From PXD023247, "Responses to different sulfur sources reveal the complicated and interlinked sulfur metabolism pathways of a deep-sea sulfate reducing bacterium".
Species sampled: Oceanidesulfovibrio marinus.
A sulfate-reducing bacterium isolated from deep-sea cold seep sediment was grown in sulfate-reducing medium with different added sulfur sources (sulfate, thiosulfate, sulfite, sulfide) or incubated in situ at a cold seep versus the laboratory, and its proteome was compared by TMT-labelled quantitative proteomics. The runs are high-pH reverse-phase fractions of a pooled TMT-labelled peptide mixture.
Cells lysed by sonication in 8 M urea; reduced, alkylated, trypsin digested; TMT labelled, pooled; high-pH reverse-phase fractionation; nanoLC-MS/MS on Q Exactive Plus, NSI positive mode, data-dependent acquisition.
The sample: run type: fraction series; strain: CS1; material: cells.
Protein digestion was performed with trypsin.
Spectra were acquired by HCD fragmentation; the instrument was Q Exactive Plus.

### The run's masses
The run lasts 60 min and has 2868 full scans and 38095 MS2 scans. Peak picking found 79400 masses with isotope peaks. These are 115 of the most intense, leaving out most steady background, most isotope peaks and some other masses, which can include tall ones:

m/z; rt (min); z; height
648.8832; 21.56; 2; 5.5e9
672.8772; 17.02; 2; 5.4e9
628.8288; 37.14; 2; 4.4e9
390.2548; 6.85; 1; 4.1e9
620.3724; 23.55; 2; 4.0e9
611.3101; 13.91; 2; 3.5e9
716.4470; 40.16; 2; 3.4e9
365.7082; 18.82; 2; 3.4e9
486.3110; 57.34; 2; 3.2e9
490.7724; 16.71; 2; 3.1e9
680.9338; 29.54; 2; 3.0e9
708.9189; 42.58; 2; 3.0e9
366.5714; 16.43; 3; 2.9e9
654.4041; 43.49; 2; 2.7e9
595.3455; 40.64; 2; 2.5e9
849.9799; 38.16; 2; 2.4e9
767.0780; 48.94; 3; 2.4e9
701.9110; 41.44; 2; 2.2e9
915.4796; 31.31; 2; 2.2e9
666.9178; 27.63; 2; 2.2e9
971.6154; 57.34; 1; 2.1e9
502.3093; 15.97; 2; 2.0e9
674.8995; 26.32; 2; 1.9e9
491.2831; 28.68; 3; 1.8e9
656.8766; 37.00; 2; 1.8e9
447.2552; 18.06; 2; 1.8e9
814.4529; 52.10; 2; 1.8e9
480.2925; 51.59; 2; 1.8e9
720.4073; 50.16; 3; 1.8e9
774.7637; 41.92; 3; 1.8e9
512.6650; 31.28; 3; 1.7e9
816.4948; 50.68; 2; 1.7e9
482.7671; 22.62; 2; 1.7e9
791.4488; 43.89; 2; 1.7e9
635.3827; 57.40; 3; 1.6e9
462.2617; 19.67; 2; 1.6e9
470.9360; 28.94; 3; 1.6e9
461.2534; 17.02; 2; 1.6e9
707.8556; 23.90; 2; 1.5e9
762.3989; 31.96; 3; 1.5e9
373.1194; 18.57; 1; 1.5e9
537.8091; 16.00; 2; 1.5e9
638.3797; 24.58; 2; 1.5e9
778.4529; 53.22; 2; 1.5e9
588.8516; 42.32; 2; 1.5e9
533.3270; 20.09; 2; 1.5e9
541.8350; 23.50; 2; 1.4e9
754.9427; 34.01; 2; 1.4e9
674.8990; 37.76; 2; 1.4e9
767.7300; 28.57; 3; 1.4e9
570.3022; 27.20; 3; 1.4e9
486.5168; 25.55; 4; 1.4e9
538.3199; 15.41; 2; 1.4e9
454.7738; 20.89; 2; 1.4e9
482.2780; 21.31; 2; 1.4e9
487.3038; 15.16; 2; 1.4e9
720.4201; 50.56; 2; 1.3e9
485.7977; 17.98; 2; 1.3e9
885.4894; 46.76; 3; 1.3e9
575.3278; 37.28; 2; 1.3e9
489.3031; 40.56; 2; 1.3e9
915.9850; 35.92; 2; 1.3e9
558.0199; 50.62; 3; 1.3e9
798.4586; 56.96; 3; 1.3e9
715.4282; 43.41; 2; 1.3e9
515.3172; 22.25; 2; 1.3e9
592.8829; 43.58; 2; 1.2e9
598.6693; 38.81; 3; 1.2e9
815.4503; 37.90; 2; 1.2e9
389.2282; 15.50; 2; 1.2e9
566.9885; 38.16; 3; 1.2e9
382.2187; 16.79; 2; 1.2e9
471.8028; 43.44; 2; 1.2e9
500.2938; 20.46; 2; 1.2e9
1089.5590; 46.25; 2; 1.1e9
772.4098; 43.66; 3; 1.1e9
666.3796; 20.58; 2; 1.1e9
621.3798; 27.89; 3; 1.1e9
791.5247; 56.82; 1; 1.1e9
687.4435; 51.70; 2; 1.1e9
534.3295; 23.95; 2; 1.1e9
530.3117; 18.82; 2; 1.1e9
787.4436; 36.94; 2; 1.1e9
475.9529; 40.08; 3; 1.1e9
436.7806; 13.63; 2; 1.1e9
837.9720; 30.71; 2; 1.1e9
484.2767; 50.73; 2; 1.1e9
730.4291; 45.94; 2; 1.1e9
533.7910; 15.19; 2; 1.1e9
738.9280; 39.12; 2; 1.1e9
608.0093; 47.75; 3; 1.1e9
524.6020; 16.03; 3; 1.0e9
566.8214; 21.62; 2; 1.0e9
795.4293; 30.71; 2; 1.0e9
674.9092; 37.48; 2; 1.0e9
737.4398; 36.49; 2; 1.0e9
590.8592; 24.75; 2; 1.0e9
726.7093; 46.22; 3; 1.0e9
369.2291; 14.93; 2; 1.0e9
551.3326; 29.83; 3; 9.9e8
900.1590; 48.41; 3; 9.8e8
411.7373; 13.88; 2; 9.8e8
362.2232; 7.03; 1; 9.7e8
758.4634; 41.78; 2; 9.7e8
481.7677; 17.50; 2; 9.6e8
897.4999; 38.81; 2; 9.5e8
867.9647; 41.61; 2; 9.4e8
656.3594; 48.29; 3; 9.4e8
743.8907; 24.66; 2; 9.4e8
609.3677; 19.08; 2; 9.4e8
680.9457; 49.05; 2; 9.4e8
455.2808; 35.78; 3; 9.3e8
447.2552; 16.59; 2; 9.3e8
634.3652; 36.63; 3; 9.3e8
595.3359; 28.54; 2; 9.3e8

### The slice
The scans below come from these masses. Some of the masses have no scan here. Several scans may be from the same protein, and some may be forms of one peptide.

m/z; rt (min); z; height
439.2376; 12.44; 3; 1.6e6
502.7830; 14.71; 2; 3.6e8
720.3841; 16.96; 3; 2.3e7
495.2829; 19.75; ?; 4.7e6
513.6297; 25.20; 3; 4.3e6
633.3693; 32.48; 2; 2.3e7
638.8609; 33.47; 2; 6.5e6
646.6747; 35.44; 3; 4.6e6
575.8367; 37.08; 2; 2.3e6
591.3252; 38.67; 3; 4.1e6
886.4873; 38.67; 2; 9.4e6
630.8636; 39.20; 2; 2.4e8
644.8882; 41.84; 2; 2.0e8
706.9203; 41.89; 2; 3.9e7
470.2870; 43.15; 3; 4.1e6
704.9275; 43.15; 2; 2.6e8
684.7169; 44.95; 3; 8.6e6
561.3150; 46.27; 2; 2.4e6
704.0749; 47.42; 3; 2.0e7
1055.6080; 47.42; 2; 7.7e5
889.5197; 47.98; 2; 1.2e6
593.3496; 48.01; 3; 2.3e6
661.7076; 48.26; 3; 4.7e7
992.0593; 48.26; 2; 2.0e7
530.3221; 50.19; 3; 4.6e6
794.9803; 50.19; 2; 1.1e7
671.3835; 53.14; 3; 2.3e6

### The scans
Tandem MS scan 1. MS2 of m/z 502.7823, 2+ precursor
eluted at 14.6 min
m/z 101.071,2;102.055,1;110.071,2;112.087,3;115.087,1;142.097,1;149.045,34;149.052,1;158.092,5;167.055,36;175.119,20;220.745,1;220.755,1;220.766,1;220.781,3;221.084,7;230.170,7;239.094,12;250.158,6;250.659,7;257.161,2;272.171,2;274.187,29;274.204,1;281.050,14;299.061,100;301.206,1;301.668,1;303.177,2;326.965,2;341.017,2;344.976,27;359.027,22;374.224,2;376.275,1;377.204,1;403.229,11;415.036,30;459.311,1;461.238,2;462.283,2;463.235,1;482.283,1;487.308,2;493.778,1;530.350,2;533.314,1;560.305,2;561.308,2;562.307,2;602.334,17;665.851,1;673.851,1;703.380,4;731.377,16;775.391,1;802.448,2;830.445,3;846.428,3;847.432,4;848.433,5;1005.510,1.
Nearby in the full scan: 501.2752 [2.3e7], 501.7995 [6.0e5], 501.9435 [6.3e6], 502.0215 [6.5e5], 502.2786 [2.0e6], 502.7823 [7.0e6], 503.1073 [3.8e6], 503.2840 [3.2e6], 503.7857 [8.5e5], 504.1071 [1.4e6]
Fragment ions:
| m/z | ion |
|---|---|
| 175.119 | y1 +R |
| 274.187 | y2 +V |
| 403.229 | y3 +E |
| 374.224 | b2 +(+229.16)-GS |
| 487.308 | b3 +I |
| 602.334 | b4 +D |
| 731.377 | b5 +E |
| 830.445 | b6 +V |
| 158.092 | y1-NH3 |
| 257.161 | y2-NH3 |
| 459.311 | a3 |
| 703.380 | a5 |
| 802.448 | a6 |
| 493.778 | precursor-H2O 2+ |
| 102.055 | immonium E |
| 112.087 | immonium R-NH3 |
| 230.170 | whole tag |
Ranked matches: {"(+229.16)-GSIDEVR": "98%"}

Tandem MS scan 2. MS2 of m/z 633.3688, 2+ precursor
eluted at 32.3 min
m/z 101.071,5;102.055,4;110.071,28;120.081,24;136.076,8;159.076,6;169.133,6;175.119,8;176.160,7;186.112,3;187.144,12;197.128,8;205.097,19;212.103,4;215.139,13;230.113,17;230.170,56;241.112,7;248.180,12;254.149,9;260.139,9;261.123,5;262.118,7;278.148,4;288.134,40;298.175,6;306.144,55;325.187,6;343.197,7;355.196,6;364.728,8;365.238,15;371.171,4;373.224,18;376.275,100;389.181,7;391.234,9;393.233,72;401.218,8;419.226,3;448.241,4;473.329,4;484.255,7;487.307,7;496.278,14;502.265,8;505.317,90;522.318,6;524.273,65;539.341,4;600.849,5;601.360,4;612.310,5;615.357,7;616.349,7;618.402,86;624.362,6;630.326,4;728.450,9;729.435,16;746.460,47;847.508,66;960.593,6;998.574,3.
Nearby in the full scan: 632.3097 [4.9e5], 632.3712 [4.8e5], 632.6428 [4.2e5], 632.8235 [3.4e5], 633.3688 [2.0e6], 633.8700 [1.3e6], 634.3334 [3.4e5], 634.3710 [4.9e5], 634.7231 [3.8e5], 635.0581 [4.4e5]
Fragment ions:
| m/z | ion |
|---|---|
| 376.275 | y1 +K(+229.16) |
| 505.317 | y2 +E |
| 618.402 | y3 +L |
| 746.460 | y4 +Q |
| 847.508 | y5 +T |
| 960.593 | y6 +L |
| 205.097 | b2 +FG |
| 306.144 | b3 +T |
| 419.226 | b4 +L |
| 487.307 | y2-H2O |
| 728.450 | y4-H2O |
| 729.435 | y4-NH3 |
| 364.728 | y4-H2O 2+ |
| 522.318 | y7-H2O 2+ |
| 288.134 | b3-H2O |
| 401.218 | b4-H2O |
| 502.265 | b5-H2O |
| 630.326 | b6-H2O |
| 278.148 | a3 |
| 391.234 | a4 |
| 624.362 | precursor-H2O 2+ |
| 159.076 | internal GT |
| 187.144 | internal TL-CO |
| 197.128 | internal TL-H2O |
| 212.103 | internal TQ-H2O |
| 215.139 | internal TL |
| 230.113 | internal TQ |
| 325.187 | internal LTQ-H2O |
| 343.197 | internal LTQ |
| 101.071 | immonium Q |
| 102.055 | immonium E |
| 120.081 | immonium F |
| 230.170 | whole tag |
Ranked matches: {"FGTLTQLEK(+229.16)": "99%"}

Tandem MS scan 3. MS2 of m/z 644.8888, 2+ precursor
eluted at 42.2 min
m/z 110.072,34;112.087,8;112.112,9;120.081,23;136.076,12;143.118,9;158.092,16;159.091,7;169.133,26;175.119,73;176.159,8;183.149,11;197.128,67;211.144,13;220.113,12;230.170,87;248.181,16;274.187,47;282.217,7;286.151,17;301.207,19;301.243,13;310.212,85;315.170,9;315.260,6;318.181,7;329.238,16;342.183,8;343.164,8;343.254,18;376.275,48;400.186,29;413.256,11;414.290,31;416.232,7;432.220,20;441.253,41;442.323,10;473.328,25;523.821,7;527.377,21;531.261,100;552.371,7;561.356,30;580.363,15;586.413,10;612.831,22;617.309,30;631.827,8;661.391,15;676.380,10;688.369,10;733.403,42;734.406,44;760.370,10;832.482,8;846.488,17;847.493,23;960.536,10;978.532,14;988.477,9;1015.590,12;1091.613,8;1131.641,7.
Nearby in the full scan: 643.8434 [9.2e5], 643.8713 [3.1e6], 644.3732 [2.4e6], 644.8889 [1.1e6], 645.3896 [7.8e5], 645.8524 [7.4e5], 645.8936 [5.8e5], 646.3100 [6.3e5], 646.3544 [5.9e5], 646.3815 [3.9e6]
Fragment ions:
| m/z | ion |
|---|---|
| 175.119 | y1 +R |
| 274.187 | y2 +V |
| 960.536 | y8 |
| 329.238 | b1 +(+229.16)-V |
| 442.323 | b2 +L |
| 1015.590 | b7 |
| 158.092 | y1-NH3 |
| 301.243 | a1 |
| 112.087 | immonium R-NH3 |
| 230.170 | whole tag |
Ranked matches: {"(+229.16)-VLETLTEVR": "90%"}

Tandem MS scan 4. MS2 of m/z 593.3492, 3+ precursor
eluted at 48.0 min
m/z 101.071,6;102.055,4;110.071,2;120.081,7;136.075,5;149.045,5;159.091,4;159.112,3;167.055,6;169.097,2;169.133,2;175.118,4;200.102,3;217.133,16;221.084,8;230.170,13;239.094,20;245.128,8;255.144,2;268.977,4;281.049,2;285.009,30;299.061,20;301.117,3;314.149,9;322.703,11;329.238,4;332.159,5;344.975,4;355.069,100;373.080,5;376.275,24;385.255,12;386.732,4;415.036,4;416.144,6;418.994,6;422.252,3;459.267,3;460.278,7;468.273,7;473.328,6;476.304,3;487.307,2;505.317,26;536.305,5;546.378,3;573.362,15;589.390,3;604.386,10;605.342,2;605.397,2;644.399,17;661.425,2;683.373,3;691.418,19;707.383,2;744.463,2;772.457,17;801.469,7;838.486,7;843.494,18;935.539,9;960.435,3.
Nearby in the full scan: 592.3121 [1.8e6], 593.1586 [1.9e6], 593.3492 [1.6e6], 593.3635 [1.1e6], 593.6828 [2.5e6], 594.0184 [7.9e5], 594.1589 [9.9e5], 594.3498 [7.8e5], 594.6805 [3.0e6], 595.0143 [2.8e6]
Fragment ions:
| m/z | ion |
|---|---|
| 376.275 | y1 +K(+229.16) |
| 505.317 | y2 +E |
| 604.386 | y3 +V |
| 691.418 | y4 +S |
| 838.486 | y5 +F |
| 935.539 | y6 +P |
| 468.273 | y6 2+ |
| 329.238 | b1 +(+229.16)-V |
| 460.278 | b2 +M |
| 573.362 | b3 +L |
| 644.399 | b4 +A |
| 772.457 | b5 +Q |
| 843.494 | b6 +A |
| 487.307 | y2-H2O |
| 459.267 | y6-H2O 2+ |
| 744.463 | a5 |
| 314.149 | internal PFS-H2O |
| 332.159 | internal PFS |
| 101.071 | immonium Q |
| 102.055 | immonium E |
| 120.081 | immonium F |
| 230.170 | whole tag |
Ranked matches: {"(+229.16)-VMLAQAPFSVEK(+229.16)": "99%"}

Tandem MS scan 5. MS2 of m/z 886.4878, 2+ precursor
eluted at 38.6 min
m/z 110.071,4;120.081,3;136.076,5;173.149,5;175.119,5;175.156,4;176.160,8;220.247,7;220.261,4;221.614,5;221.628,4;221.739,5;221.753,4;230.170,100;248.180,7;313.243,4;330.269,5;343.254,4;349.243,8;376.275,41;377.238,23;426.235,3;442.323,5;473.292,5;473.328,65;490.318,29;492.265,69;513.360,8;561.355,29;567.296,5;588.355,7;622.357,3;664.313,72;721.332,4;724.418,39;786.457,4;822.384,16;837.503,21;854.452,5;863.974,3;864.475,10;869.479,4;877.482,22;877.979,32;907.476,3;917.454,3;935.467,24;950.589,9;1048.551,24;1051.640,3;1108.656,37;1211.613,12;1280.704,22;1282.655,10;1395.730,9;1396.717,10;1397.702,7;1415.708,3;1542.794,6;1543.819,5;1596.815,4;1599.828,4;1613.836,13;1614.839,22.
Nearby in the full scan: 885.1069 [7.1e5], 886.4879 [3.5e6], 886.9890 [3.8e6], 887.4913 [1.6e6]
Fragment ions:
| m/z | ion |
|---|---|
| 376.275 | y1 +K(+229.16) |
| 490.318 | y2 +N |
| 561.355 | y3 +A |
| 724.418 | y4 +Y |
| 837.503 | y5 +I |
| 950.589 | y6 +I |
| 1051.640 | y7 +T |
| 1108.656 | y8 +G |
| 1280.704 | y10 +GD |
| 1395.730 | y11 +D |
| 377.238 | b1 +(+229.16)-F |
| 492.265 | b2 +D |
| 664.313 | b4 +GD |
| 721.332 | b5 +G |
| 822.384 | b6 +T |
| 935.467 | b7 +I |
| 1048.551 | b8 +I |
| 1211.613 | b9 +Y |
| 1282.655 | b10 +A |
| 473.292 | y2-NH3 |
| 917.454 | b7-H2O |
| 349.243 | a1 |
| 907.476 | a7 |
| 877.482 | precursor-H2O 2+ |
| 877.979 | precursor-NH3 2+ |
| 120.081 | immonium F |
| 136.076 | immonium Y |
| 230.170 | whole tag |
Ranked matches: {"(+229.16)-FDGDGTIIYANK(+229.16)": "99%"}

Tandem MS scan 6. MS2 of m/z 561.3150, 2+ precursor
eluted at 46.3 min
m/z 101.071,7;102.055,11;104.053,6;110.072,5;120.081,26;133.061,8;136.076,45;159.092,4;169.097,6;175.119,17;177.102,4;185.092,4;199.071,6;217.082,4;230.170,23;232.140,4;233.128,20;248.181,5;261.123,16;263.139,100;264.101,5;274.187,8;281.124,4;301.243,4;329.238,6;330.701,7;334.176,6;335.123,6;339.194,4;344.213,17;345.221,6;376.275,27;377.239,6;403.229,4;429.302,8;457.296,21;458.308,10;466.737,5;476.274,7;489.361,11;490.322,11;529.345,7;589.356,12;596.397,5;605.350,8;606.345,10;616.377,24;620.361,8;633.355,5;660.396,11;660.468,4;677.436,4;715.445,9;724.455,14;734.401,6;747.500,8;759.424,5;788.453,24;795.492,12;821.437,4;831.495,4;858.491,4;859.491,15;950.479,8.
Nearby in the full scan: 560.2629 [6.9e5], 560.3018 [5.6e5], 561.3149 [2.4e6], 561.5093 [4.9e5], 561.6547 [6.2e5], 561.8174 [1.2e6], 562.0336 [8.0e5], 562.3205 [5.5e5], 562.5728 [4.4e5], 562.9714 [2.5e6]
Fragment ions:
| m/z | ion |
|---|---|
| 263.139 | y2 +PF |
| 334.176 | y3 +A |
| 329.238 | b1 +(+229.16)-V |
| 476.274 | b2 +M(+15.99) |
| 589.356 | b3 +L |
| 660.396 | b4 +A |
| 788.453 | b5 +Q |
| 859.491 | b6 +A |
| 596.397 | b4-CH4SO |
| 724.455 | b5-CH4SO |
| 795.492 | b6-CH4SO |
| 301.243 | a1 |
| 831.495 | a6 |
| 101.071 | immonium Q |
| 104.053 | immonium M |
| 120.081 | immonium F |
| 230.170 | whole tag |
Ranked matches: {"(+229.16)-VM(+15.99)LAQAPF": "99%"}

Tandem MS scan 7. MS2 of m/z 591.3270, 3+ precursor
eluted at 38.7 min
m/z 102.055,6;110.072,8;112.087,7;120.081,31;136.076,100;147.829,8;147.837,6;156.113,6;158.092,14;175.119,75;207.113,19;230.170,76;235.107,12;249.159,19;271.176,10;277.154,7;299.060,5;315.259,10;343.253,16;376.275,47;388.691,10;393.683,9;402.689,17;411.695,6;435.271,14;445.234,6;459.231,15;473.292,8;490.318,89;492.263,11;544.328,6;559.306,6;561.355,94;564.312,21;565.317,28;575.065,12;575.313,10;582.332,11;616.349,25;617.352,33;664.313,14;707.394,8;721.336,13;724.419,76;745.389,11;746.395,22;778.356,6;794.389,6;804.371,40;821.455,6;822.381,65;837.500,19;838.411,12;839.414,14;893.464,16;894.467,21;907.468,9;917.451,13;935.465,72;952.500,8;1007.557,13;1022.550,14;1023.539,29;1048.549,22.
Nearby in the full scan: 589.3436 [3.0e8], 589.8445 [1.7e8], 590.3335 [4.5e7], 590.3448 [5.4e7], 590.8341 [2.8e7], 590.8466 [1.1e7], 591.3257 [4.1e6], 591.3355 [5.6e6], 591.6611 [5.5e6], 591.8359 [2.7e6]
Same neutral mass as scan 5, at another charge and at about the same time. Recurring here: scan 5's b6, b7, b8, y1, y2, y3, y4 and y5.
Fragment ions:
| m/z | ion |
|---|---|
| 376.275 | y1 +K(+229.16) |
| 490.318 | y2 +N |
| 561.355 | y3 +A |
| 724.419 | y4 +Y |
| 837.500 | y5 +I |
| 492.263 | b2 +(+229.16)-FD |
| 664.313 | b4 +GD |
| 721.336 | b5 +G |
| 822.381 | b6 +T |
| 935.465 | b7 +I |
| 1048.549 | b8 +I |
| 473.292 | y2-NH3 |
| 544.328 | y3-NH3 |
| 707.394 | y4-NH3 |
| 804.371 | b6-H2O |
| 917.451 | b7-H2O |
| 794.389 | a6 |
| 907.468 | a7 |
| 207.113 | internal YA-CO |
| 235.107 | internal YA |
| 249.159 | internal IY-CO |
| 277.154 | internal IY |
| 120.081 | immonium F |
| 136.076 | immonium Y |
| 230.170 | whole tag |
Ranked matches: {"(+229.16)-FDGDGTIIYANK(+229.16)": "99%"}
Apparently also in the isolation window: (+229.16)-LSADEFLR, 2+, precursor 590.33. Ions: y1 175.119, y3 435.271, y4 564.312, b4 616.349, b5 745.389

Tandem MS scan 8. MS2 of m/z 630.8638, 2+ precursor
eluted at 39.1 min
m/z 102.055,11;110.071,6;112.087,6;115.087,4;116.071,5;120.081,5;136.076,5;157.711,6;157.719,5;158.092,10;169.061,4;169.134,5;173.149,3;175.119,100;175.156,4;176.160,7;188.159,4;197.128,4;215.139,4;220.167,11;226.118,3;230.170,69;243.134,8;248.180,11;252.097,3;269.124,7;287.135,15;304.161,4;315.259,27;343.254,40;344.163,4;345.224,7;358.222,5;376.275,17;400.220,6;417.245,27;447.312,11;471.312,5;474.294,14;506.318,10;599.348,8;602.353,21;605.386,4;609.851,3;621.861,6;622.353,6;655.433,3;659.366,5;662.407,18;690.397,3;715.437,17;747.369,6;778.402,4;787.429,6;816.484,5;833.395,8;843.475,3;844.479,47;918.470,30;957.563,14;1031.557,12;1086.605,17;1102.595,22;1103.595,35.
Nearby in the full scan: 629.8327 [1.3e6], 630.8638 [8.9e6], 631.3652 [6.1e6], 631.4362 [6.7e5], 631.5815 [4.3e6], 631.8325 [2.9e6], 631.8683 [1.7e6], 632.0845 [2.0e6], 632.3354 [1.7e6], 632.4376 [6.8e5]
Fragment ions:
| m/z | ion |
|---|---|
| 175.119 | y1 +R |
| 304.161 | y2 +E |
| 417.245 | y3 +I |
| 659.366 | y5 +LE |
| 787.429 | y6 +Q |
| 918.470 | y7 +M |
| 343.254 | b1 +(+229.16)-I |
| 474.294 | b2 +M |
| 602.353 | b3 +Q |
| 715.437 | b4 +L |
| 844.479 | b5 +E |
| 957.563 | b6 +I |
| 1086.605 | b7 +E |
| 158.092 | y1-NH3 |
| 287.135 | y2-NH3 |
| 400.220 | y3-NH3 |
| 315.259 | a1 |
| 816.484 | a5 |
| 621.861 | precursor-H2O 2+ |
| 622.353 | precursor-NH3 2+ |
| 215.139 | internal LE-CO |
| 243.134 | internal LE |
| 102.055 | immonium E |
| 112.087 | immonium R-NH3 |
| 230.170 | whole tag |
Ranked matches: {"(+229.16)-IMQLEIER": "99%"}

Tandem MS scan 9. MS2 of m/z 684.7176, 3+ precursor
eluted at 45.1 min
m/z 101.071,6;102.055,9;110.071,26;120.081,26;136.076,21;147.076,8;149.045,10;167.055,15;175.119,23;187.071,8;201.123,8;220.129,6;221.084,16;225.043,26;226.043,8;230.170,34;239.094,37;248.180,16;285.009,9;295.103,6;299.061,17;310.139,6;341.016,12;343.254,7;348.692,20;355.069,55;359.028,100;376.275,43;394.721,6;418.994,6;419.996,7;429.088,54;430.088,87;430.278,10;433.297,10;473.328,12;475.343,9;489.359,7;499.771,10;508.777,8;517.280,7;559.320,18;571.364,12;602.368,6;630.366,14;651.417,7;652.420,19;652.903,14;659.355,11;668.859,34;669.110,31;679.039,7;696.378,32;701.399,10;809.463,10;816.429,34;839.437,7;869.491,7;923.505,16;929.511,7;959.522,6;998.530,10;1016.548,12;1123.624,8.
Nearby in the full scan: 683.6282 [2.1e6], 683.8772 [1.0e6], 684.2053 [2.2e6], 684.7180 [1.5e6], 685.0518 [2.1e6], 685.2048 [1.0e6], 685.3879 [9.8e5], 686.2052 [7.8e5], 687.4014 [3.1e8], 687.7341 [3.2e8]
Fragment ions:
| m/z | ion |
|---|---|
| 175.119 | y1 +R |
| 430.278 | y4 +IAA |
| 559.320 | y5 +E |
| 696.378 | y6 +H |
| 348.692 | y6 2+ |
| 809.463 | y7 +I |
| 923.505 | y8 +N |
| 1123.624 | y10 +SL |
| 517.280 | b3 +(+229.16)-ETG |
| 630.366 | b4 +L |
| 701.399 | b5 +A |
| 816.429 | b6 +D |
| 929.511 | b7 +L |
| 1016.548 | b8 +S |
| 998.530 | b8-H2O |
| 602.368 | a4 |
| 679.039 | precursor-NH3 3+ |
| 102.055 | immonium E |
| 110.071 | immonium H |
| 230.170 | whole tag |
Ranked matches: {"(+229.16)-ETGLADLSLNIHEIAAR": "99%"}

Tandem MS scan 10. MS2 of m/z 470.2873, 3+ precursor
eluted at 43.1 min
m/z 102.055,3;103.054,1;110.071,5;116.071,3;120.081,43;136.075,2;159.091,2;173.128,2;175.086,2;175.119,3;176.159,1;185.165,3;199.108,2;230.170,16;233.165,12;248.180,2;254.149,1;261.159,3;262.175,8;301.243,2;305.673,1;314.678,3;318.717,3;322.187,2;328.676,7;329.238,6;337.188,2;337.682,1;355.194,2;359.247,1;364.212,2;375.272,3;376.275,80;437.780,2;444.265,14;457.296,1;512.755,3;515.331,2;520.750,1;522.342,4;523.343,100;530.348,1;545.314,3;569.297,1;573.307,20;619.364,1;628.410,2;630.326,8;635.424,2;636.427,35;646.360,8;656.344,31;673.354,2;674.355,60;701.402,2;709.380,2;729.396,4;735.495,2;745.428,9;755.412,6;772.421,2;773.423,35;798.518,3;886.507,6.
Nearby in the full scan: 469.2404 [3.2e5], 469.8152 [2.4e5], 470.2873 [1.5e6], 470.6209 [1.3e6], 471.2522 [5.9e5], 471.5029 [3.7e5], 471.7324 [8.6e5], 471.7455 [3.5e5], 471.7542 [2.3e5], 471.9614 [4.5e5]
Fragment ions:
| m/z | ion |
|---|---|
| 376.275 | y1 +K(+229.16) |
| 523.343 | y2 +F |
| 262.175 | y2 2+ |
| 636.427 | y3 +L |
| 318.717 | y3 2+ |
| 735.495 | y4 +V |
| 329.238 | b1 +(+229.16)-V |
| 444.265 | b2 +D |
| 573.307 | b3 +E |
| 674.355 | b4 +T |
| 773.423 | b5 +V |
| 886.507 | b6 +L |
| 359.247 | y1-NH3 |
| 656.344 | b4-H2O |
| 755.412 | b5-H2O |
| 301.243 | a1 |
| 545.314 | a3 |
| 646.360 | a4 |
| 745.428 | a5 |
| 233.165 | internal LF-CO |
| 261.159 | internal LF |
| 102.055 | immonium E |
| 120.081 | immonium F |
| 230.170 | whole tag |
Ranked matches: {"(+229.16)-VDETVLFK(+229.16)": "99%"}

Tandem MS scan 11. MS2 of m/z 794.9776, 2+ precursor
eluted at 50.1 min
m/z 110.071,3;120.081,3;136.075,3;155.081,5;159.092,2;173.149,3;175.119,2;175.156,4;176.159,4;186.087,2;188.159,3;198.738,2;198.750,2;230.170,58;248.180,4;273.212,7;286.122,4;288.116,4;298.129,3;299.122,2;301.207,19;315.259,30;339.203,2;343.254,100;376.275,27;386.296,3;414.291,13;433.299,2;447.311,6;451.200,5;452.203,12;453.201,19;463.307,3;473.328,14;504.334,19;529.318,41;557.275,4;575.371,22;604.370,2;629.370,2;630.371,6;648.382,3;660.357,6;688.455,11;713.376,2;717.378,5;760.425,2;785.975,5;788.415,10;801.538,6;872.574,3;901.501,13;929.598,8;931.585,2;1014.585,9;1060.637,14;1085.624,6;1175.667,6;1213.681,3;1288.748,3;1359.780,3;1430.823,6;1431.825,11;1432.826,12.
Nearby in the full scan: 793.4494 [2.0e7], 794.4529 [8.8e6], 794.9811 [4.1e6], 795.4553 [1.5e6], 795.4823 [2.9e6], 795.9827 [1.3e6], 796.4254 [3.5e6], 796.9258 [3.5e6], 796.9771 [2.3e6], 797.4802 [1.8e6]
Fragment ions:
| m/z | ion |
|---|---|
| 376.275 | y1 +K(+229.16) |
| 447.311 | y2 +A |
| 504.334 | y3 +G |
| 575.371 | y4 +A |
| 688.455 | y5 +I |
| 801.538 | y6 +L |
| 872.574 | y7 +A |
| 929.598 | y8 +G |
| 1060.637 | y9 +M |
| 1175.667 | y10 +D |
| 1288.748 | y11 +L |
| 301.207 | b1 +(+229.16)-A |
| 414.291 | b2 +L |
| 529.318 | b3 +D |
| 660.357 | b4 +M |
| 717.378 | b5 +G |
| 788.415 | b6 +A |
| 901.501 | b7 +L |
| 1014.585 | b8 +I |
| 1085.624 | b9 +A |
| 1213.681 | b11 +GA |
| 273.212 | a1 |
| 386.296 | a2 |
| 760.425 | a6 |
| 785.975 | precursor-H2O 2+ |
| 230.170 | whole tag |
Ranked matches: {"(+229.16)-ALDMGALIAGAK(+229.16)": "99%"}

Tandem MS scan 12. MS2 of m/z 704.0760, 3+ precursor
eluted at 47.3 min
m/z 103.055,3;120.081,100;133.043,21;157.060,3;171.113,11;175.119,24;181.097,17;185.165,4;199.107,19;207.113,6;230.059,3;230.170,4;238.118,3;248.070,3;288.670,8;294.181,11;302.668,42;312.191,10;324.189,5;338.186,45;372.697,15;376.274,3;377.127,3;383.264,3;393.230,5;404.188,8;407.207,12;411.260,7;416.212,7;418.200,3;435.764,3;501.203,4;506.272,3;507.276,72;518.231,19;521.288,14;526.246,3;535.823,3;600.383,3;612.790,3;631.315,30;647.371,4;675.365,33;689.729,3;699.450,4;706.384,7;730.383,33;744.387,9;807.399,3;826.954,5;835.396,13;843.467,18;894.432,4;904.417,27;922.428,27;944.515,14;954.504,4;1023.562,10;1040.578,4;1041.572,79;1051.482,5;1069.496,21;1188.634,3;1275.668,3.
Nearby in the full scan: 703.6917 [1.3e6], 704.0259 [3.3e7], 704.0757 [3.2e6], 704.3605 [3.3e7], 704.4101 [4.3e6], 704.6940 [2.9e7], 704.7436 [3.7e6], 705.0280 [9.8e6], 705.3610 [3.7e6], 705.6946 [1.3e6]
Fragment ions:
| m/z | ion |
|---|---|
| 175.119 | y1 +R |
| 600.383 | y6 |
| 699.450 | y7 +V |
| 1040.578 | y10 +PED |
| 435.764 | b5 2+ |
| 535.823 | b7 2+ +VT |
| 706.384 | b10 2+ +PED |
| 826.954 | b13 2+ +VAA |
| 230.170 | whole tag |
Ranked matches: {"(+229.16)-LLREEVTPEDVAAIVAR": "90%"}
Apparently also in the isolation window: (+229.16)-YNPAC(+57.02)SFPTIVLNGGDR, 3+, precursor 704.03. Ions: y4 404.188, b2 507.276, y5 518.231, y6 631.315, b4 675.365, y7 730.383, b5 835.396, y8 843.467, b6 922.428, y9 944.515, y10 1041.572, b7 1069.496, y11 1188.634, y12 1275.668

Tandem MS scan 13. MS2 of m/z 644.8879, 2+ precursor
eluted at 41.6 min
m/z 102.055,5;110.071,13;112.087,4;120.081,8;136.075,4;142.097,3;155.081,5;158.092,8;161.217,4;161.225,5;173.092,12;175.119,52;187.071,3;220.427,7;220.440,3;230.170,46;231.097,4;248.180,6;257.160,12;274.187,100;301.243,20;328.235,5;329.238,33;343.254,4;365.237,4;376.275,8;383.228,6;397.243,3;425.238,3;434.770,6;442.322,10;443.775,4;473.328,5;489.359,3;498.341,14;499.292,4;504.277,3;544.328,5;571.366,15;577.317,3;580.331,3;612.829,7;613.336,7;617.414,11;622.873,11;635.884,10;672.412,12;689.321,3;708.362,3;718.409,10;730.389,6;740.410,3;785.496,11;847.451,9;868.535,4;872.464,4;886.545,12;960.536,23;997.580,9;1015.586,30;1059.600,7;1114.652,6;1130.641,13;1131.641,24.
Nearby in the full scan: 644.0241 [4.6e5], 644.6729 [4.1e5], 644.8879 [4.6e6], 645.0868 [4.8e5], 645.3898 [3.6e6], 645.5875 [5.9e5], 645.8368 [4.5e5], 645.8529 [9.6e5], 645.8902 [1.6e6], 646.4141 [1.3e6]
The same precursor as scan 3. Shared peaks include scan 3's b1, b2, b7, y1, y2 and y8.
Fragment ions:
| m/z | ion |
|---|---|
| 175.119 | y1 +R |
| 274.187 | y2 +V |
| 504.277 | y4 +TE |
| 718.409 | y6 +TL |
| 847.451 | y7 +E |
| 960.536 | y8 +L |
| 329.238 | b1 +(+229.16)-V |
| 442.322 | b2 +L |
| 571.366 | b3 +E |
| 672.412 | b4 +T |
| 785.496 | b5 +L |
| 886.545 | b6 +T |
| 1015.586 | b7 +E |
| 1114.652 | b8 +V |
| 158.092 | y1-NH3 |
| 257.160 | y2-NH3 |
| 868.535 | b6-H2O |
| 997.580 | b7-H2O |
| 301.243 | a1 |
| 635.884 | precursor-H2O 2+ |
| 231.097 | internal ET |
| 102.055 | immonium E |
| 112.087 | immonium R-NH3 |
| 230.170 | whole tag |
Ranked matches: {"(+229.16)-VLETLTEVR": "99%"}

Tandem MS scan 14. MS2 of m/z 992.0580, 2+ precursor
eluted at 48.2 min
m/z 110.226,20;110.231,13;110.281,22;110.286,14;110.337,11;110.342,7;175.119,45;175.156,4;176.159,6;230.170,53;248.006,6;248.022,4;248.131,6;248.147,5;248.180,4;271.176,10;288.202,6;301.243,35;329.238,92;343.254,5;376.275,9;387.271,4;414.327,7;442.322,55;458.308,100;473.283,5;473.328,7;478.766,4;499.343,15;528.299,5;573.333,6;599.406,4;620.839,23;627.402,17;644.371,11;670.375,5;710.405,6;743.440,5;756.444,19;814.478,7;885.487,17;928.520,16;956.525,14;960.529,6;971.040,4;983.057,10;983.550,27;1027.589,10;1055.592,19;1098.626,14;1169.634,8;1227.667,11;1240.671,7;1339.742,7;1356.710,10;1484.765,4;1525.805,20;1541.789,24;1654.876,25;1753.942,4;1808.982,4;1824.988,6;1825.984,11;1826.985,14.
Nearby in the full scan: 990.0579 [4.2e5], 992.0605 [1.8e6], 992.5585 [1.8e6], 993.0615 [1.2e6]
Fragment ions:
| m/z | ion |
|---|---|
| 175.119 | y1 +R |
| 288.202 | y2 +I |
| 387.271 | y3 +V |
| 458.308 | y4 +A |
| 573.333 | y5 +D |
| 644.371 | y6 +A |
| 743.440 | y7 +V |
| 814.478 | y8 +A |
| 928.520 | y9 +N |
| 1027.589 | y10 +V |
| 1098.626 | y11 +A |
| 1227.667 | y12 +E |
| 1356.710 | y13 +E |
| 1484.765 | y14 +Q |
| 1541.789 | y15 +G |
| 1654.876 | y16 +I |
| 329.238 | b1 +(+229.16)-V |
| 442.322 | b2 +I |
| 499.343 | b3 +G |
| 627.402 | b4 +Q |
| 756.444 | b5 +E |
| 885.487 | b6 +E |
| 956.525 | b7 +A |
| 1055.592 | b8 +V |
| 1169.634 | b9 +N |
| 1240.671 | b10 +A |
| 1339.742 | b11 +V |
| 1525.805 | b13 +AD |
| 1808.982 | b16 +AVI |
| 271.176 | y2-NH3 |
| 301.243 | a1 |
| 414.327 | a2 |
| 599.406 | a4 |
| 983.057 | precursor-H2O 2+ |
| 983.550 | precursor-NH3 2+ |
| 230.170 | whole tag |
Ranked matches: {"(+229.16)-VIGQEEAVNAVADAVIR": "99%"}

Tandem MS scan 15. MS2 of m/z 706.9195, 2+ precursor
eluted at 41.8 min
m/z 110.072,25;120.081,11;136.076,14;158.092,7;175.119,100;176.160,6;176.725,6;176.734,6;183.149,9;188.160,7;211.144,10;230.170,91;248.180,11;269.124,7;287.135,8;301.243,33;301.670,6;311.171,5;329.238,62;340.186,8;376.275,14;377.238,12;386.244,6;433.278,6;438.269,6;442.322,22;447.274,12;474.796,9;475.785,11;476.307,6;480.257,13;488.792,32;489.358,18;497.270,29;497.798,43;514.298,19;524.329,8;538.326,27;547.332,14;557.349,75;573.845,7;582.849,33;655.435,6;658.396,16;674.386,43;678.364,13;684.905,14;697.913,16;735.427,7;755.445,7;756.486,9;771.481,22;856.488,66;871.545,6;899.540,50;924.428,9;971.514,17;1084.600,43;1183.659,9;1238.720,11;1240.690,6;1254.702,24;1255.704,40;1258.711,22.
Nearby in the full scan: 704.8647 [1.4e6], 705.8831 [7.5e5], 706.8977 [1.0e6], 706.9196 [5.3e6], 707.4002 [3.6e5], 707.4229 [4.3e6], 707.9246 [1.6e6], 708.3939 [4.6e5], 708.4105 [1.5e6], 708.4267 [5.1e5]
Fragment ions:
| m/z | ion |
|---|---|
| 175.119 | y1 +R |
| 514.298 | y4 +PLE |
| 755.445 | y6 +LQ |
| 856.488 | y7 +T |
| 971.514 | y8 +D |
| 1084.600 | y9 +L |
| 329.238 | b1 +(+229.16)-V |
| 442.322 | b2 +L |
| 557.349 | b3 +D |
| 658.396 | b4 +T |
| 771.481 | b5 +L |
| 899.540 | b6 +Q |
| 1238.720 | b9 +PLE |
| 158.092 | y1-NH3 |
| 287.135 | y2-NH3 |
| 497.270 | y4-NH3 |
| 301.243 | a1 |
| 871.545 | a6 |
| 697.913 | precursor-H2O 2+ |
| 183.149 | internal PL-CO |
| 211.144 | internal PL |
| 340.186 | internal PLE |
| 230.170 | whole tag |
Ranked matches: {"(+229.16)-VLDTLQPLER": "99%"}

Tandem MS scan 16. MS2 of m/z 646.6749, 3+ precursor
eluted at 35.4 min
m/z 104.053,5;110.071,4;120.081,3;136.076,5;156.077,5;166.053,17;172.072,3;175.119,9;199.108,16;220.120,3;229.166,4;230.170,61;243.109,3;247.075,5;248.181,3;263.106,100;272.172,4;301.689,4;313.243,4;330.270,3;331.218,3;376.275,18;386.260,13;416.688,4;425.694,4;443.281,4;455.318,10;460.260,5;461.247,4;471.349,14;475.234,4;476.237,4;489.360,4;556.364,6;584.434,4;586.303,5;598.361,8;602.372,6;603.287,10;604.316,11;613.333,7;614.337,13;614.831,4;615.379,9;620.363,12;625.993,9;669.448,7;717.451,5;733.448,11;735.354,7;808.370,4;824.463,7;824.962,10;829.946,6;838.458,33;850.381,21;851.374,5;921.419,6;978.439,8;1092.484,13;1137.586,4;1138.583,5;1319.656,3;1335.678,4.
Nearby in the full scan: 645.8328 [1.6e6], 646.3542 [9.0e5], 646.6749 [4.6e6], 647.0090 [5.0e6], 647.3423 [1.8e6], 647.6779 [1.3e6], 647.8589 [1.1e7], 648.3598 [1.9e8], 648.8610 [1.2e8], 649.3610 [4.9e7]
Fragment ions:
| m/z | ion |
|---|---|
| 166.053 | y1 +M(+15.99) |
| 263.106 | y2 +P |
| 620.363 | y3 +K(+229.16) |
| 733.448 | y4 +L |
| 331.218 | b1 +(+229.16)-T |
| 460.260 | b2 +E |
| 604.316 | b4 +GS |
| 735.354 | b5 +M |
| 850.381 | b6 +D |
| 921.419 | b7 +A |
| 978.439 | b8 +G |
| 1092.484 | b9 +N |
| 838.458 | b12 2+ +LLK(+229.16) |
| 199.108 | y2-CH4SO |
| 556.364 | y3-CH4SO |
| 669.448 | y4-CH4SO |
| 586.303 | b4-H2O |
| 829.946 | b12-NH3 2+ |
| 172.072 | internal GN |
| 243.109 | internal AGN |
| 247.075 | internal MD |
| 455.318 | internal K(+229.16)P |
| 471.349 | internal LK(+229.16) |
| 584.434 | internal LLK(+229.16) |
| 104.053 | immonium M |
| 230.170 | whole tag |
Ranked matches: {"(+229.16)-TEGSMDAGNLLK(+229.16)PM(+15.99)": "99%"}

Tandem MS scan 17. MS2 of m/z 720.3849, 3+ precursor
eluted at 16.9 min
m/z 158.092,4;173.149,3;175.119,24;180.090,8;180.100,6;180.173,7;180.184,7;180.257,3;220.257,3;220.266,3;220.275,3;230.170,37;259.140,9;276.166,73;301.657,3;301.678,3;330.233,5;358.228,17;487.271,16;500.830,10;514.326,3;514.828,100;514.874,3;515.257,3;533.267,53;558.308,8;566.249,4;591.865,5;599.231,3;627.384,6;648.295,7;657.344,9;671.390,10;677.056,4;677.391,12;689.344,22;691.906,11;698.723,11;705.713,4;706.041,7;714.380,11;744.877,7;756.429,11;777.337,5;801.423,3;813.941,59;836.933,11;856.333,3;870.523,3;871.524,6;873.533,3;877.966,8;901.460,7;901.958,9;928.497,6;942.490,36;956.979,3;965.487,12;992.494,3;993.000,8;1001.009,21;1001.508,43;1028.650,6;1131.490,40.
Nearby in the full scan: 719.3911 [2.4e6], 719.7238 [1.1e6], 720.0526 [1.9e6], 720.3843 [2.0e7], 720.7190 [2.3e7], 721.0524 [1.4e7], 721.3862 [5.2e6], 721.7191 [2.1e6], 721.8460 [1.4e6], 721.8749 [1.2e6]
Fragment ions:
| m/z | ion |
|---|---|
| 175.119 | y1 +R |
| 276.166 | y2 +T |
| 533.267 | y4 +QE |
| 648.295 | y5 +D |
| 777.337 | y6 +E |
| 1131.490 | y10 |
| 566.249 | y10 2+ |
| 744.877 | y11 2+ +K(+229.16) |
| 801.423 | y12 2+ +L |
| 836.933 | y13 2+ +A |
| 901.460 | y14 2+ +E |
| 358.228 | b1 +(+229.16)-Q |
| 487.271 | b2 +E |
| 558.308 | b3 +A |
| 671.390 | b4 +L |
| 1028.650 | b5 +K(+229.16) |
| 514.828 | b5 2+ |
| 591.865 | b7 2+ +PG |
| 627.384 | b8 2+ +A |
| 691.906 | b9 2+ +E |
| 756.429 | b10 2+ +E |
| 813.941 | b11 2+ +D |
| 877.966 | b12 2+ +Q |
| 942.490 | b13 2+ +E |
| 158.092 | y1-NH3 |
| 259.140 | y2-NH3 |
| 515.257 | y4-H2O |
| 330.233 | a1 |
| 714.380 | precursor-H2O 3+ |
| 599.231 | internal PGAEED |
| 230.170 | whole tag |
| 901.958 | y14 2+ 13C |
Ranked matches: {"(+229.16)-QEALK(+229.16)PGAEEDQETR": "99%"}

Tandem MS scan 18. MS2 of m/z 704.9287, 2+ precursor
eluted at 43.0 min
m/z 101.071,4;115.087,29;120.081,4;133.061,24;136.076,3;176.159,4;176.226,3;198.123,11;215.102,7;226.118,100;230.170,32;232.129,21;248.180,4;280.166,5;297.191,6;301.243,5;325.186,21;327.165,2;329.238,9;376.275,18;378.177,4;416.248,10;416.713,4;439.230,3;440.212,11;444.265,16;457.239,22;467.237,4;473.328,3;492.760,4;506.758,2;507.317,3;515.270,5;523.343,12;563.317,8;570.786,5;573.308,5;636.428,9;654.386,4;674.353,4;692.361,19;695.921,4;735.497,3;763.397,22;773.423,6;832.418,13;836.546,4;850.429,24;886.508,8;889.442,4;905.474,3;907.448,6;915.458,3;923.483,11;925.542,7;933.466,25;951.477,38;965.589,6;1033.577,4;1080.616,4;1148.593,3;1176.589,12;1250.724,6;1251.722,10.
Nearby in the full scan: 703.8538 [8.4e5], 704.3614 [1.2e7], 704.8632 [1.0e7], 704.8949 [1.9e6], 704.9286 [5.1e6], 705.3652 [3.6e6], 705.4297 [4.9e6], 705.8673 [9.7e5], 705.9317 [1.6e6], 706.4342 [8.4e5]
The same neutral mass as scan 10, in a different charge state and at about the same time. Recurring here: that scan's b3, b4, b5, b6, y1, y2, y3 and y4.
Fragment ions:
| m/z | ion |
|---|---|
| 376.275 | y1 +K(+229.16) |
| 523.343 | y2 +F |
| 636.428 | y3 +L |
| 735.497 | y4 +V |
| 836.546 | y5 +T |
| 965.589 | y6 +E |
| 1080.616 | y7 +D |
| 329.238 | b1 +(+229.16)-V |
| 444.265 | b2 +D |
| 573.308 | b3 +E |
| 674.353 | b4 +T |
| 773.423 | b5 +V |
| 886.508 | b6 +L |
| 1033.577 | b7 +F |
| 301.243 | a1 |
| 695.921 | precursor-H2O 2+ |
| 120.081 | immonium F |
| 230.170 | whole tag |
Ranked matches: {"(+229.16)-VDETVLFK(+229.16)": "99%"}

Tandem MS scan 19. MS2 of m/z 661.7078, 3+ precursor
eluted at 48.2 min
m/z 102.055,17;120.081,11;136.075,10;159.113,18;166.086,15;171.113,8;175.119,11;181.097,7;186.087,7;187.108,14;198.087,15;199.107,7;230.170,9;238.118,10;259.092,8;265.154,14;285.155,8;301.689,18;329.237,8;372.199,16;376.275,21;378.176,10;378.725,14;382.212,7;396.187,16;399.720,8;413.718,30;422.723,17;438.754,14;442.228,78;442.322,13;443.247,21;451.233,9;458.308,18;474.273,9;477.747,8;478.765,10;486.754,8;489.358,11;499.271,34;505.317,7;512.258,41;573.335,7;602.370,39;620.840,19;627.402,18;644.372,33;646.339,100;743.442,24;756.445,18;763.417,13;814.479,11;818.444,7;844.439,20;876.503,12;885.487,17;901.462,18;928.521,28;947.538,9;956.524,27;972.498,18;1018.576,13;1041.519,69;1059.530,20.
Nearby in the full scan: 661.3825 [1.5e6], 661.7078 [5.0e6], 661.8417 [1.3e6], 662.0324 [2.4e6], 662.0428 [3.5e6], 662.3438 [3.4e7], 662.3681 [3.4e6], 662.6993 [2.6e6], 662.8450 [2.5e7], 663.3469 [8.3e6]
The same neutral mass as scan 14, in a different charge state and at about the same time. Shared peaks include scan 14's b7, y1, y4, y5, y6, y7, y8 and y9.
Fragment ions:
| m/z | ion |
|---|---|
| 175.119 | y1 +R |
| 458.308 | y4 +AVI |
| 573.335 | y5 +D |
| 644.372 | y6 +A |
| 743.442 | y7 +V |
| 814.479 | y8 +A |
| 928.521 | y9 +N |
| 329.237 | b1 +(+229.16)-V |
| 442.322 | b2 +I |
| 627.402 | b4 +GQ |
| 756.445 | b5 +E |
| 885.487 | b6 +E |
| 956.524 | b7 +A |
| 102.055 | immonium E |
| 230.170 | whole tag |
Ranked matches: {"(+229.16)-VIGQEEAVNAVADAVIR": "99%"}
Apparently also in the isolation window: (+229.16)-IQEYLAAM(+15.99)DTPEK(+229.16), 3+, precursor 661.69. Ions: y1 376.275, y2 505.317, y3 602.370, b4 763.417, y5 818.444, b5 876.503, b6 947.538, b7 1018.576

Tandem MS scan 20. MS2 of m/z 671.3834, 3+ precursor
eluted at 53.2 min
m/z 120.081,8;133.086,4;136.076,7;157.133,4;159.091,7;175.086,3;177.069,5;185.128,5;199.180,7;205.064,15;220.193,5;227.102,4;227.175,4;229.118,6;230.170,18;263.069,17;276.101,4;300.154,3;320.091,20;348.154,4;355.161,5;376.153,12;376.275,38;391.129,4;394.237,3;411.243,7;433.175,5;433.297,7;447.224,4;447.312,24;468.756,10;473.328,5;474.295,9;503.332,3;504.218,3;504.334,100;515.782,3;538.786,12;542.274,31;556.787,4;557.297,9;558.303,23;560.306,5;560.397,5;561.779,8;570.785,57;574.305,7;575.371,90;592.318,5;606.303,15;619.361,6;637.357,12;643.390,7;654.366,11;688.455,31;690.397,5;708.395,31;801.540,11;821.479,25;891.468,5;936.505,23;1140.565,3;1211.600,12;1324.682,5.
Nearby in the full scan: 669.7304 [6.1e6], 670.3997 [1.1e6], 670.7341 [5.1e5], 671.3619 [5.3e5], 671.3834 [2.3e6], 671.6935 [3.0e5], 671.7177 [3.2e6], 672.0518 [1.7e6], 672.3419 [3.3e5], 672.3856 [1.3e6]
Against scan 11, this peptide measures about 423.19 Da heavier. The peaks in common include that scan's y1, y2, y3, y4, y5 and y6. Moved by the same mass: that scan's b5 to 1140.565 (b8 here), b6 to 1211.600 (b9 here), b7 to 1324.682 (b10 here).
Fragment ions:
| m/z | ion |
|---|---|
| 376.275 | y1 +K(+229.16) |
| 447.312 | y2 +A |
| 504.334 | y3 +G |
| 575.371 | y4 +A |
| 688.455 | y5 +I |
| 801.540 | y6 +L |
| 474.295 | b2 +(+229.16)-MI |
| 637.357 | b3 +Y |
| 708.395 | b4 +A |
| 821.479 | b5 +L |
| 936.505 | b6 +D |
| 1140.565 | b8 +M(+15.99)G |
| 1211.600 | b9 +A |
| 1324.682 | b10 +L |
| 157.133 | internal AL-CO |
| 177.069 | internal M(+15.99)G-CO |
| 185.128 | internal AL |
| 199.180 | internal LI-CO |
| 205.064 | internal M(+15.99)G |
| 227.175 | internal LI |
| 229.118 | internal LD |
| 263.069 | internal DM(+15.99) |
| 276.101 | internal M(+15.99)GA |
| 300.154 | internal ALD |
| 320.091 | internal DM(+15.99)G |
| 376.153 | internal LDM(+15.99) |
| 391.129 | internal DM(+15.99)GA |
| 433.175 | internal LDM(+15.99)G |
| 136.076 | immonium Y |
| 230.170 | whole tag |
Ranked matches: {"(+229.16)-MIYALDM(+15.99)GALIAGAK(+229.16)": "99%"}

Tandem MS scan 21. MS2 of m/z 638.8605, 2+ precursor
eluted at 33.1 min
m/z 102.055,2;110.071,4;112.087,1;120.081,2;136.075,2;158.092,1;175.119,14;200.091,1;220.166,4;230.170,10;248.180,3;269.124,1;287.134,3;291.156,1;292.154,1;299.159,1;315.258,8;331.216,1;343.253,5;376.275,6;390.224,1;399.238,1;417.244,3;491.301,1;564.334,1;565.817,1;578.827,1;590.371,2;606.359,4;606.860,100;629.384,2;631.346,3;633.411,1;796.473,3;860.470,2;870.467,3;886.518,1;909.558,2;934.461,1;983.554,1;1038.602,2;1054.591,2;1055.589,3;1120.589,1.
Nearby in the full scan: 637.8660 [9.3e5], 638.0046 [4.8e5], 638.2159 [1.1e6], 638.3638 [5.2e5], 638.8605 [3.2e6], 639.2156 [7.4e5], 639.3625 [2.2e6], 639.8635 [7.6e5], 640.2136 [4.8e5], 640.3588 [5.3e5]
Relative to scan 8, the neutral mass is about 15.99 Da heavier. Shared peaks include scan 8's b1, y1 and y3. Shifted by that mass: that scan's b5 to 860.470, y7 to 934.461.
Fragment ions:
| m/z | ion |
|---|---|
| 175.119 | y1 +R |
| 417.244 | y3 +IE |
| 934.461 | y7 |
| 343.253 | b1 +(+229.16)-I |
| 860.470 | b5 |
| 158.092 | y1-NH3 |
| 287.134 | y2-NH3 |
| 870.467 | y7-CH4SO |
| 796.473 | b5-CH4SO |
| 909.558 | b6-CH4SO |
| 1038.602 | b7-CH4SO |
| 315.258 | a1 |
| 606.860 | precursor-CH4SO 2+ |
| 102.055 | immonium E |
| 112.087 | immonium R-NH3 |
| 230.170 | whole tag |
Ranked matches: {"(+229.16)-IM(+15.99)QLEIER": "90%"}

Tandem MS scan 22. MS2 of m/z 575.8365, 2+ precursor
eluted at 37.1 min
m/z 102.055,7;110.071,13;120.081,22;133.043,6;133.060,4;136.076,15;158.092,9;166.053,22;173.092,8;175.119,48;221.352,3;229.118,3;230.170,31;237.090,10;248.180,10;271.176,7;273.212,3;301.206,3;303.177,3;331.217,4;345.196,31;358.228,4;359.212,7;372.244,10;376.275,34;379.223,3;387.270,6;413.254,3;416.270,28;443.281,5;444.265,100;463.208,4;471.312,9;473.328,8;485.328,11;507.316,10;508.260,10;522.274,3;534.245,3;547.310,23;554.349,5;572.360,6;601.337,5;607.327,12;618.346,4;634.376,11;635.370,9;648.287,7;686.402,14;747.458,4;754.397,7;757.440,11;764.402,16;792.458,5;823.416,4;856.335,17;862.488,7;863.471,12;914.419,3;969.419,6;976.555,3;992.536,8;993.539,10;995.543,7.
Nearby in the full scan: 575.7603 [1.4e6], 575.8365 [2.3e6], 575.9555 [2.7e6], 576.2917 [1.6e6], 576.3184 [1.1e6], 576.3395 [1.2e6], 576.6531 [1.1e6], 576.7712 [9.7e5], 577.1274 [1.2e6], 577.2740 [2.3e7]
Fragment ions:
| m/z | ion |
|---|---|
| 175.119 | y1 +R |
| 387.270 | y3 +VL |
| 792.458 | y6 +YLE |
| 359.212 | b1 +(+229.16)-E |
| 522.274 | b2 +Y |
| 764.402 | b4 +LE |
| 863.471 | b5 +V |
| 976.555 | b6 +L |
| 158.092 | y1-NH3 |
| 271.176 | y2-NH3 |
| 331.217 | a1 |
| 102.055 | immonium E |
| 136.076 | immonium Y |
| 230.170 | whole tag |
Ranked matches: {"(+229.16)-EYLEVLR": "99%"}

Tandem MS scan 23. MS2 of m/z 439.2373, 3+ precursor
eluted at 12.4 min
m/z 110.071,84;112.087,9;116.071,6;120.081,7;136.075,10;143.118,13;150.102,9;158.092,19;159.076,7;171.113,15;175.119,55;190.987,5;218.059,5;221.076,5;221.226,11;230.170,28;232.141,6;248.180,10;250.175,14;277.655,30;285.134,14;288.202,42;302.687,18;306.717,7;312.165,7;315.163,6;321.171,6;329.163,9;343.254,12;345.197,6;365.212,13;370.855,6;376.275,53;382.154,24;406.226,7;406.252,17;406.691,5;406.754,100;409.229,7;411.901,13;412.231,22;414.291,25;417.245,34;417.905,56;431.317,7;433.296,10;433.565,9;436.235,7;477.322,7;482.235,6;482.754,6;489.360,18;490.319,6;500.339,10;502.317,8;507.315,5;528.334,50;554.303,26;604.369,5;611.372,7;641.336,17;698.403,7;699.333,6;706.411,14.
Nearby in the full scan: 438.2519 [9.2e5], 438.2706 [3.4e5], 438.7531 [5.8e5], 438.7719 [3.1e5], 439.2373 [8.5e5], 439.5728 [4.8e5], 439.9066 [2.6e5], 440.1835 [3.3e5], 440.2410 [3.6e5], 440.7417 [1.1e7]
Fragment ions:
| m/z | ion |
|---|---|
| 175.119 | y1 +R |
| 288.202 | y2 +L |
| 417.245 | y3 +E |
| 554.303 | y4 +H |
| 277.655 | y4 2+ |
| 641.336 | y5 +S |
| 321.171 | y5 2+ |
| 343.254 | b1 +(+229.16)-L |
| 414.291 | b2 +A |
| 528.334 | b3 +N |
| 158.092 | y1-NH3 |
| 312.165 | y5-H2O 2+ |
| 611.372 | b4-CH4SO |
| 698.403 | b5-CH4SO |
| 500.339 | a3 |
| 417.905 | precursor-CH4SO 3+ |
| 433.565 | precursor-NH3 3+ |
| 110.071 | immonium H |
| 112.087 | immonium R-NH3 |
| 230.170 | whole tag |
Ranked matches: {"(+229.16)-LANM(+15.99)SHELR": "50%", "(+229.16)-LANM(+15.99)SHEIR": "50%"}

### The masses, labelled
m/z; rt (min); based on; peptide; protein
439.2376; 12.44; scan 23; (+229.16)-LANM(+15.99)SHELR (I or L uncertain); Sensory/regulatory protein RpfC (A0A6P1ZDP1)
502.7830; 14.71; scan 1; (+229.16)-GSIDEVR; clpB
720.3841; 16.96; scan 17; (+229.16)-QEALK(+229.16)PGAEEDQETR; Sensory/regulatory protein RpfC (A0A6P1ZDP1)
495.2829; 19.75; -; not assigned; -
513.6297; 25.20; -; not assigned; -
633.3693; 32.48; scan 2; FGTLTQLEK(+229.16); clpB
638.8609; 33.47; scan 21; (+229.16)-IM(+15.99)QLEIER; clpB
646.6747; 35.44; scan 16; (+229.16)-TEGSMDAGNLLK(+229.16)PM(+15.99); clpB
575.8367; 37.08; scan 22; (+229.16)-EYLEVLR; Sensory/regulatory protein RpfC (A0A6P1ZDP1)
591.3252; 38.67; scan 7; (+229.16)-FDGDGTIIYANK(+229.16); Sensory/regulatory protein RpfC (A0A6P1ZDP1)
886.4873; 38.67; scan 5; (+229.16)-FDGDGTIIYANK(+229.16); Sensory/regulatory protein RpfC (A0A6P1ZDP1)
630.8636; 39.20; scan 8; (+229.16)-IMQLEIER; clpB
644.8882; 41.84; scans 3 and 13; (+229.16)-VLETLTEVR; clpB
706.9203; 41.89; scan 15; (+229.16)-VLDTLQPLER; Sensory/regulatory protein RpfC (A0A6P1ZDP1)
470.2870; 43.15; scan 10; (+229.16)-VDETVLFK(+229.16); clpB
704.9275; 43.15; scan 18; (+229.16)-VDETVLFK(+229.16); clpB
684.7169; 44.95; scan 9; (+229.16)-ETGLADLSLNIHEIAAR; Sensory/regulatory protein RpfC (A0A6P1ZDP1)
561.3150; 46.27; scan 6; (+229.16)-VM(+15.99)LAQAPF; Sensory/regulatory protein RpfC (A0A6P1ZDP1)
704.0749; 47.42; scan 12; (+229.16)-LLREEVTPEDVAAIVAR; clpB
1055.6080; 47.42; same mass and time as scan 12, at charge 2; (+229.16)-LLREEVTPEDVAAIVAR; clpB
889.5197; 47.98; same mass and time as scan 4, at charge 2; (+229.16)-VMLAQAPFSVEK(+229.16); Sensory/regulatory protein RpfC (A0A6P1ZDP1)
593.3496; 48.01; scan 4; (+229.16)-VMLAQAPFSVEK(+229.16); Sensory/regulatory protein RpfC (A0A6P1ZDP1)
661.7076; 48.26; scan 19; (+229.16)-VIGQEEAVNAVADAVIR; clpB
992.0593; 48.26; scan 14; (+229.16)-VIGQEEAVNAVADAVIR; clpB
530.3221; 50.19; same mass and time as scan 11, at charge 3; (+229.16)-ALDMGALIAGAK(+229.16); clpB
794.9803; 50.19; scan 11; (+229.16)-ALDMGALIAGAK(+229.16); clpB
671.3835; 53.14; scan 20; (+229.16)-MIYALDM(+15.99)GALIAGAK(+229.16); clpB

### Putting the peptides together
- Scans 1, 2, 3, 8, 10, 11, 12, 13, 14, 16, 18, 19, 20 and 21: 10 peptides of Chaperone protein ClpB (clpB, A0ABX6NDD3). These scans cover residues 141-149, 241-255, 294-307, 424-431, 472-478, 508-516, 538-554, 582-598 and 771-778 of its 884 residues.
- Scans 4, 5, 6, 7, 9, 15, 17, 22 and 23: 8 peptides of Sensory/regulatory protein RpfC (DQK91_15265, A0A6P1ZDP1). These scans cover residues 175-191, 201-215, 786-795, 1143-1154, 1515-1523, 1547-1553 and 1577-1588 of its 1897 residues.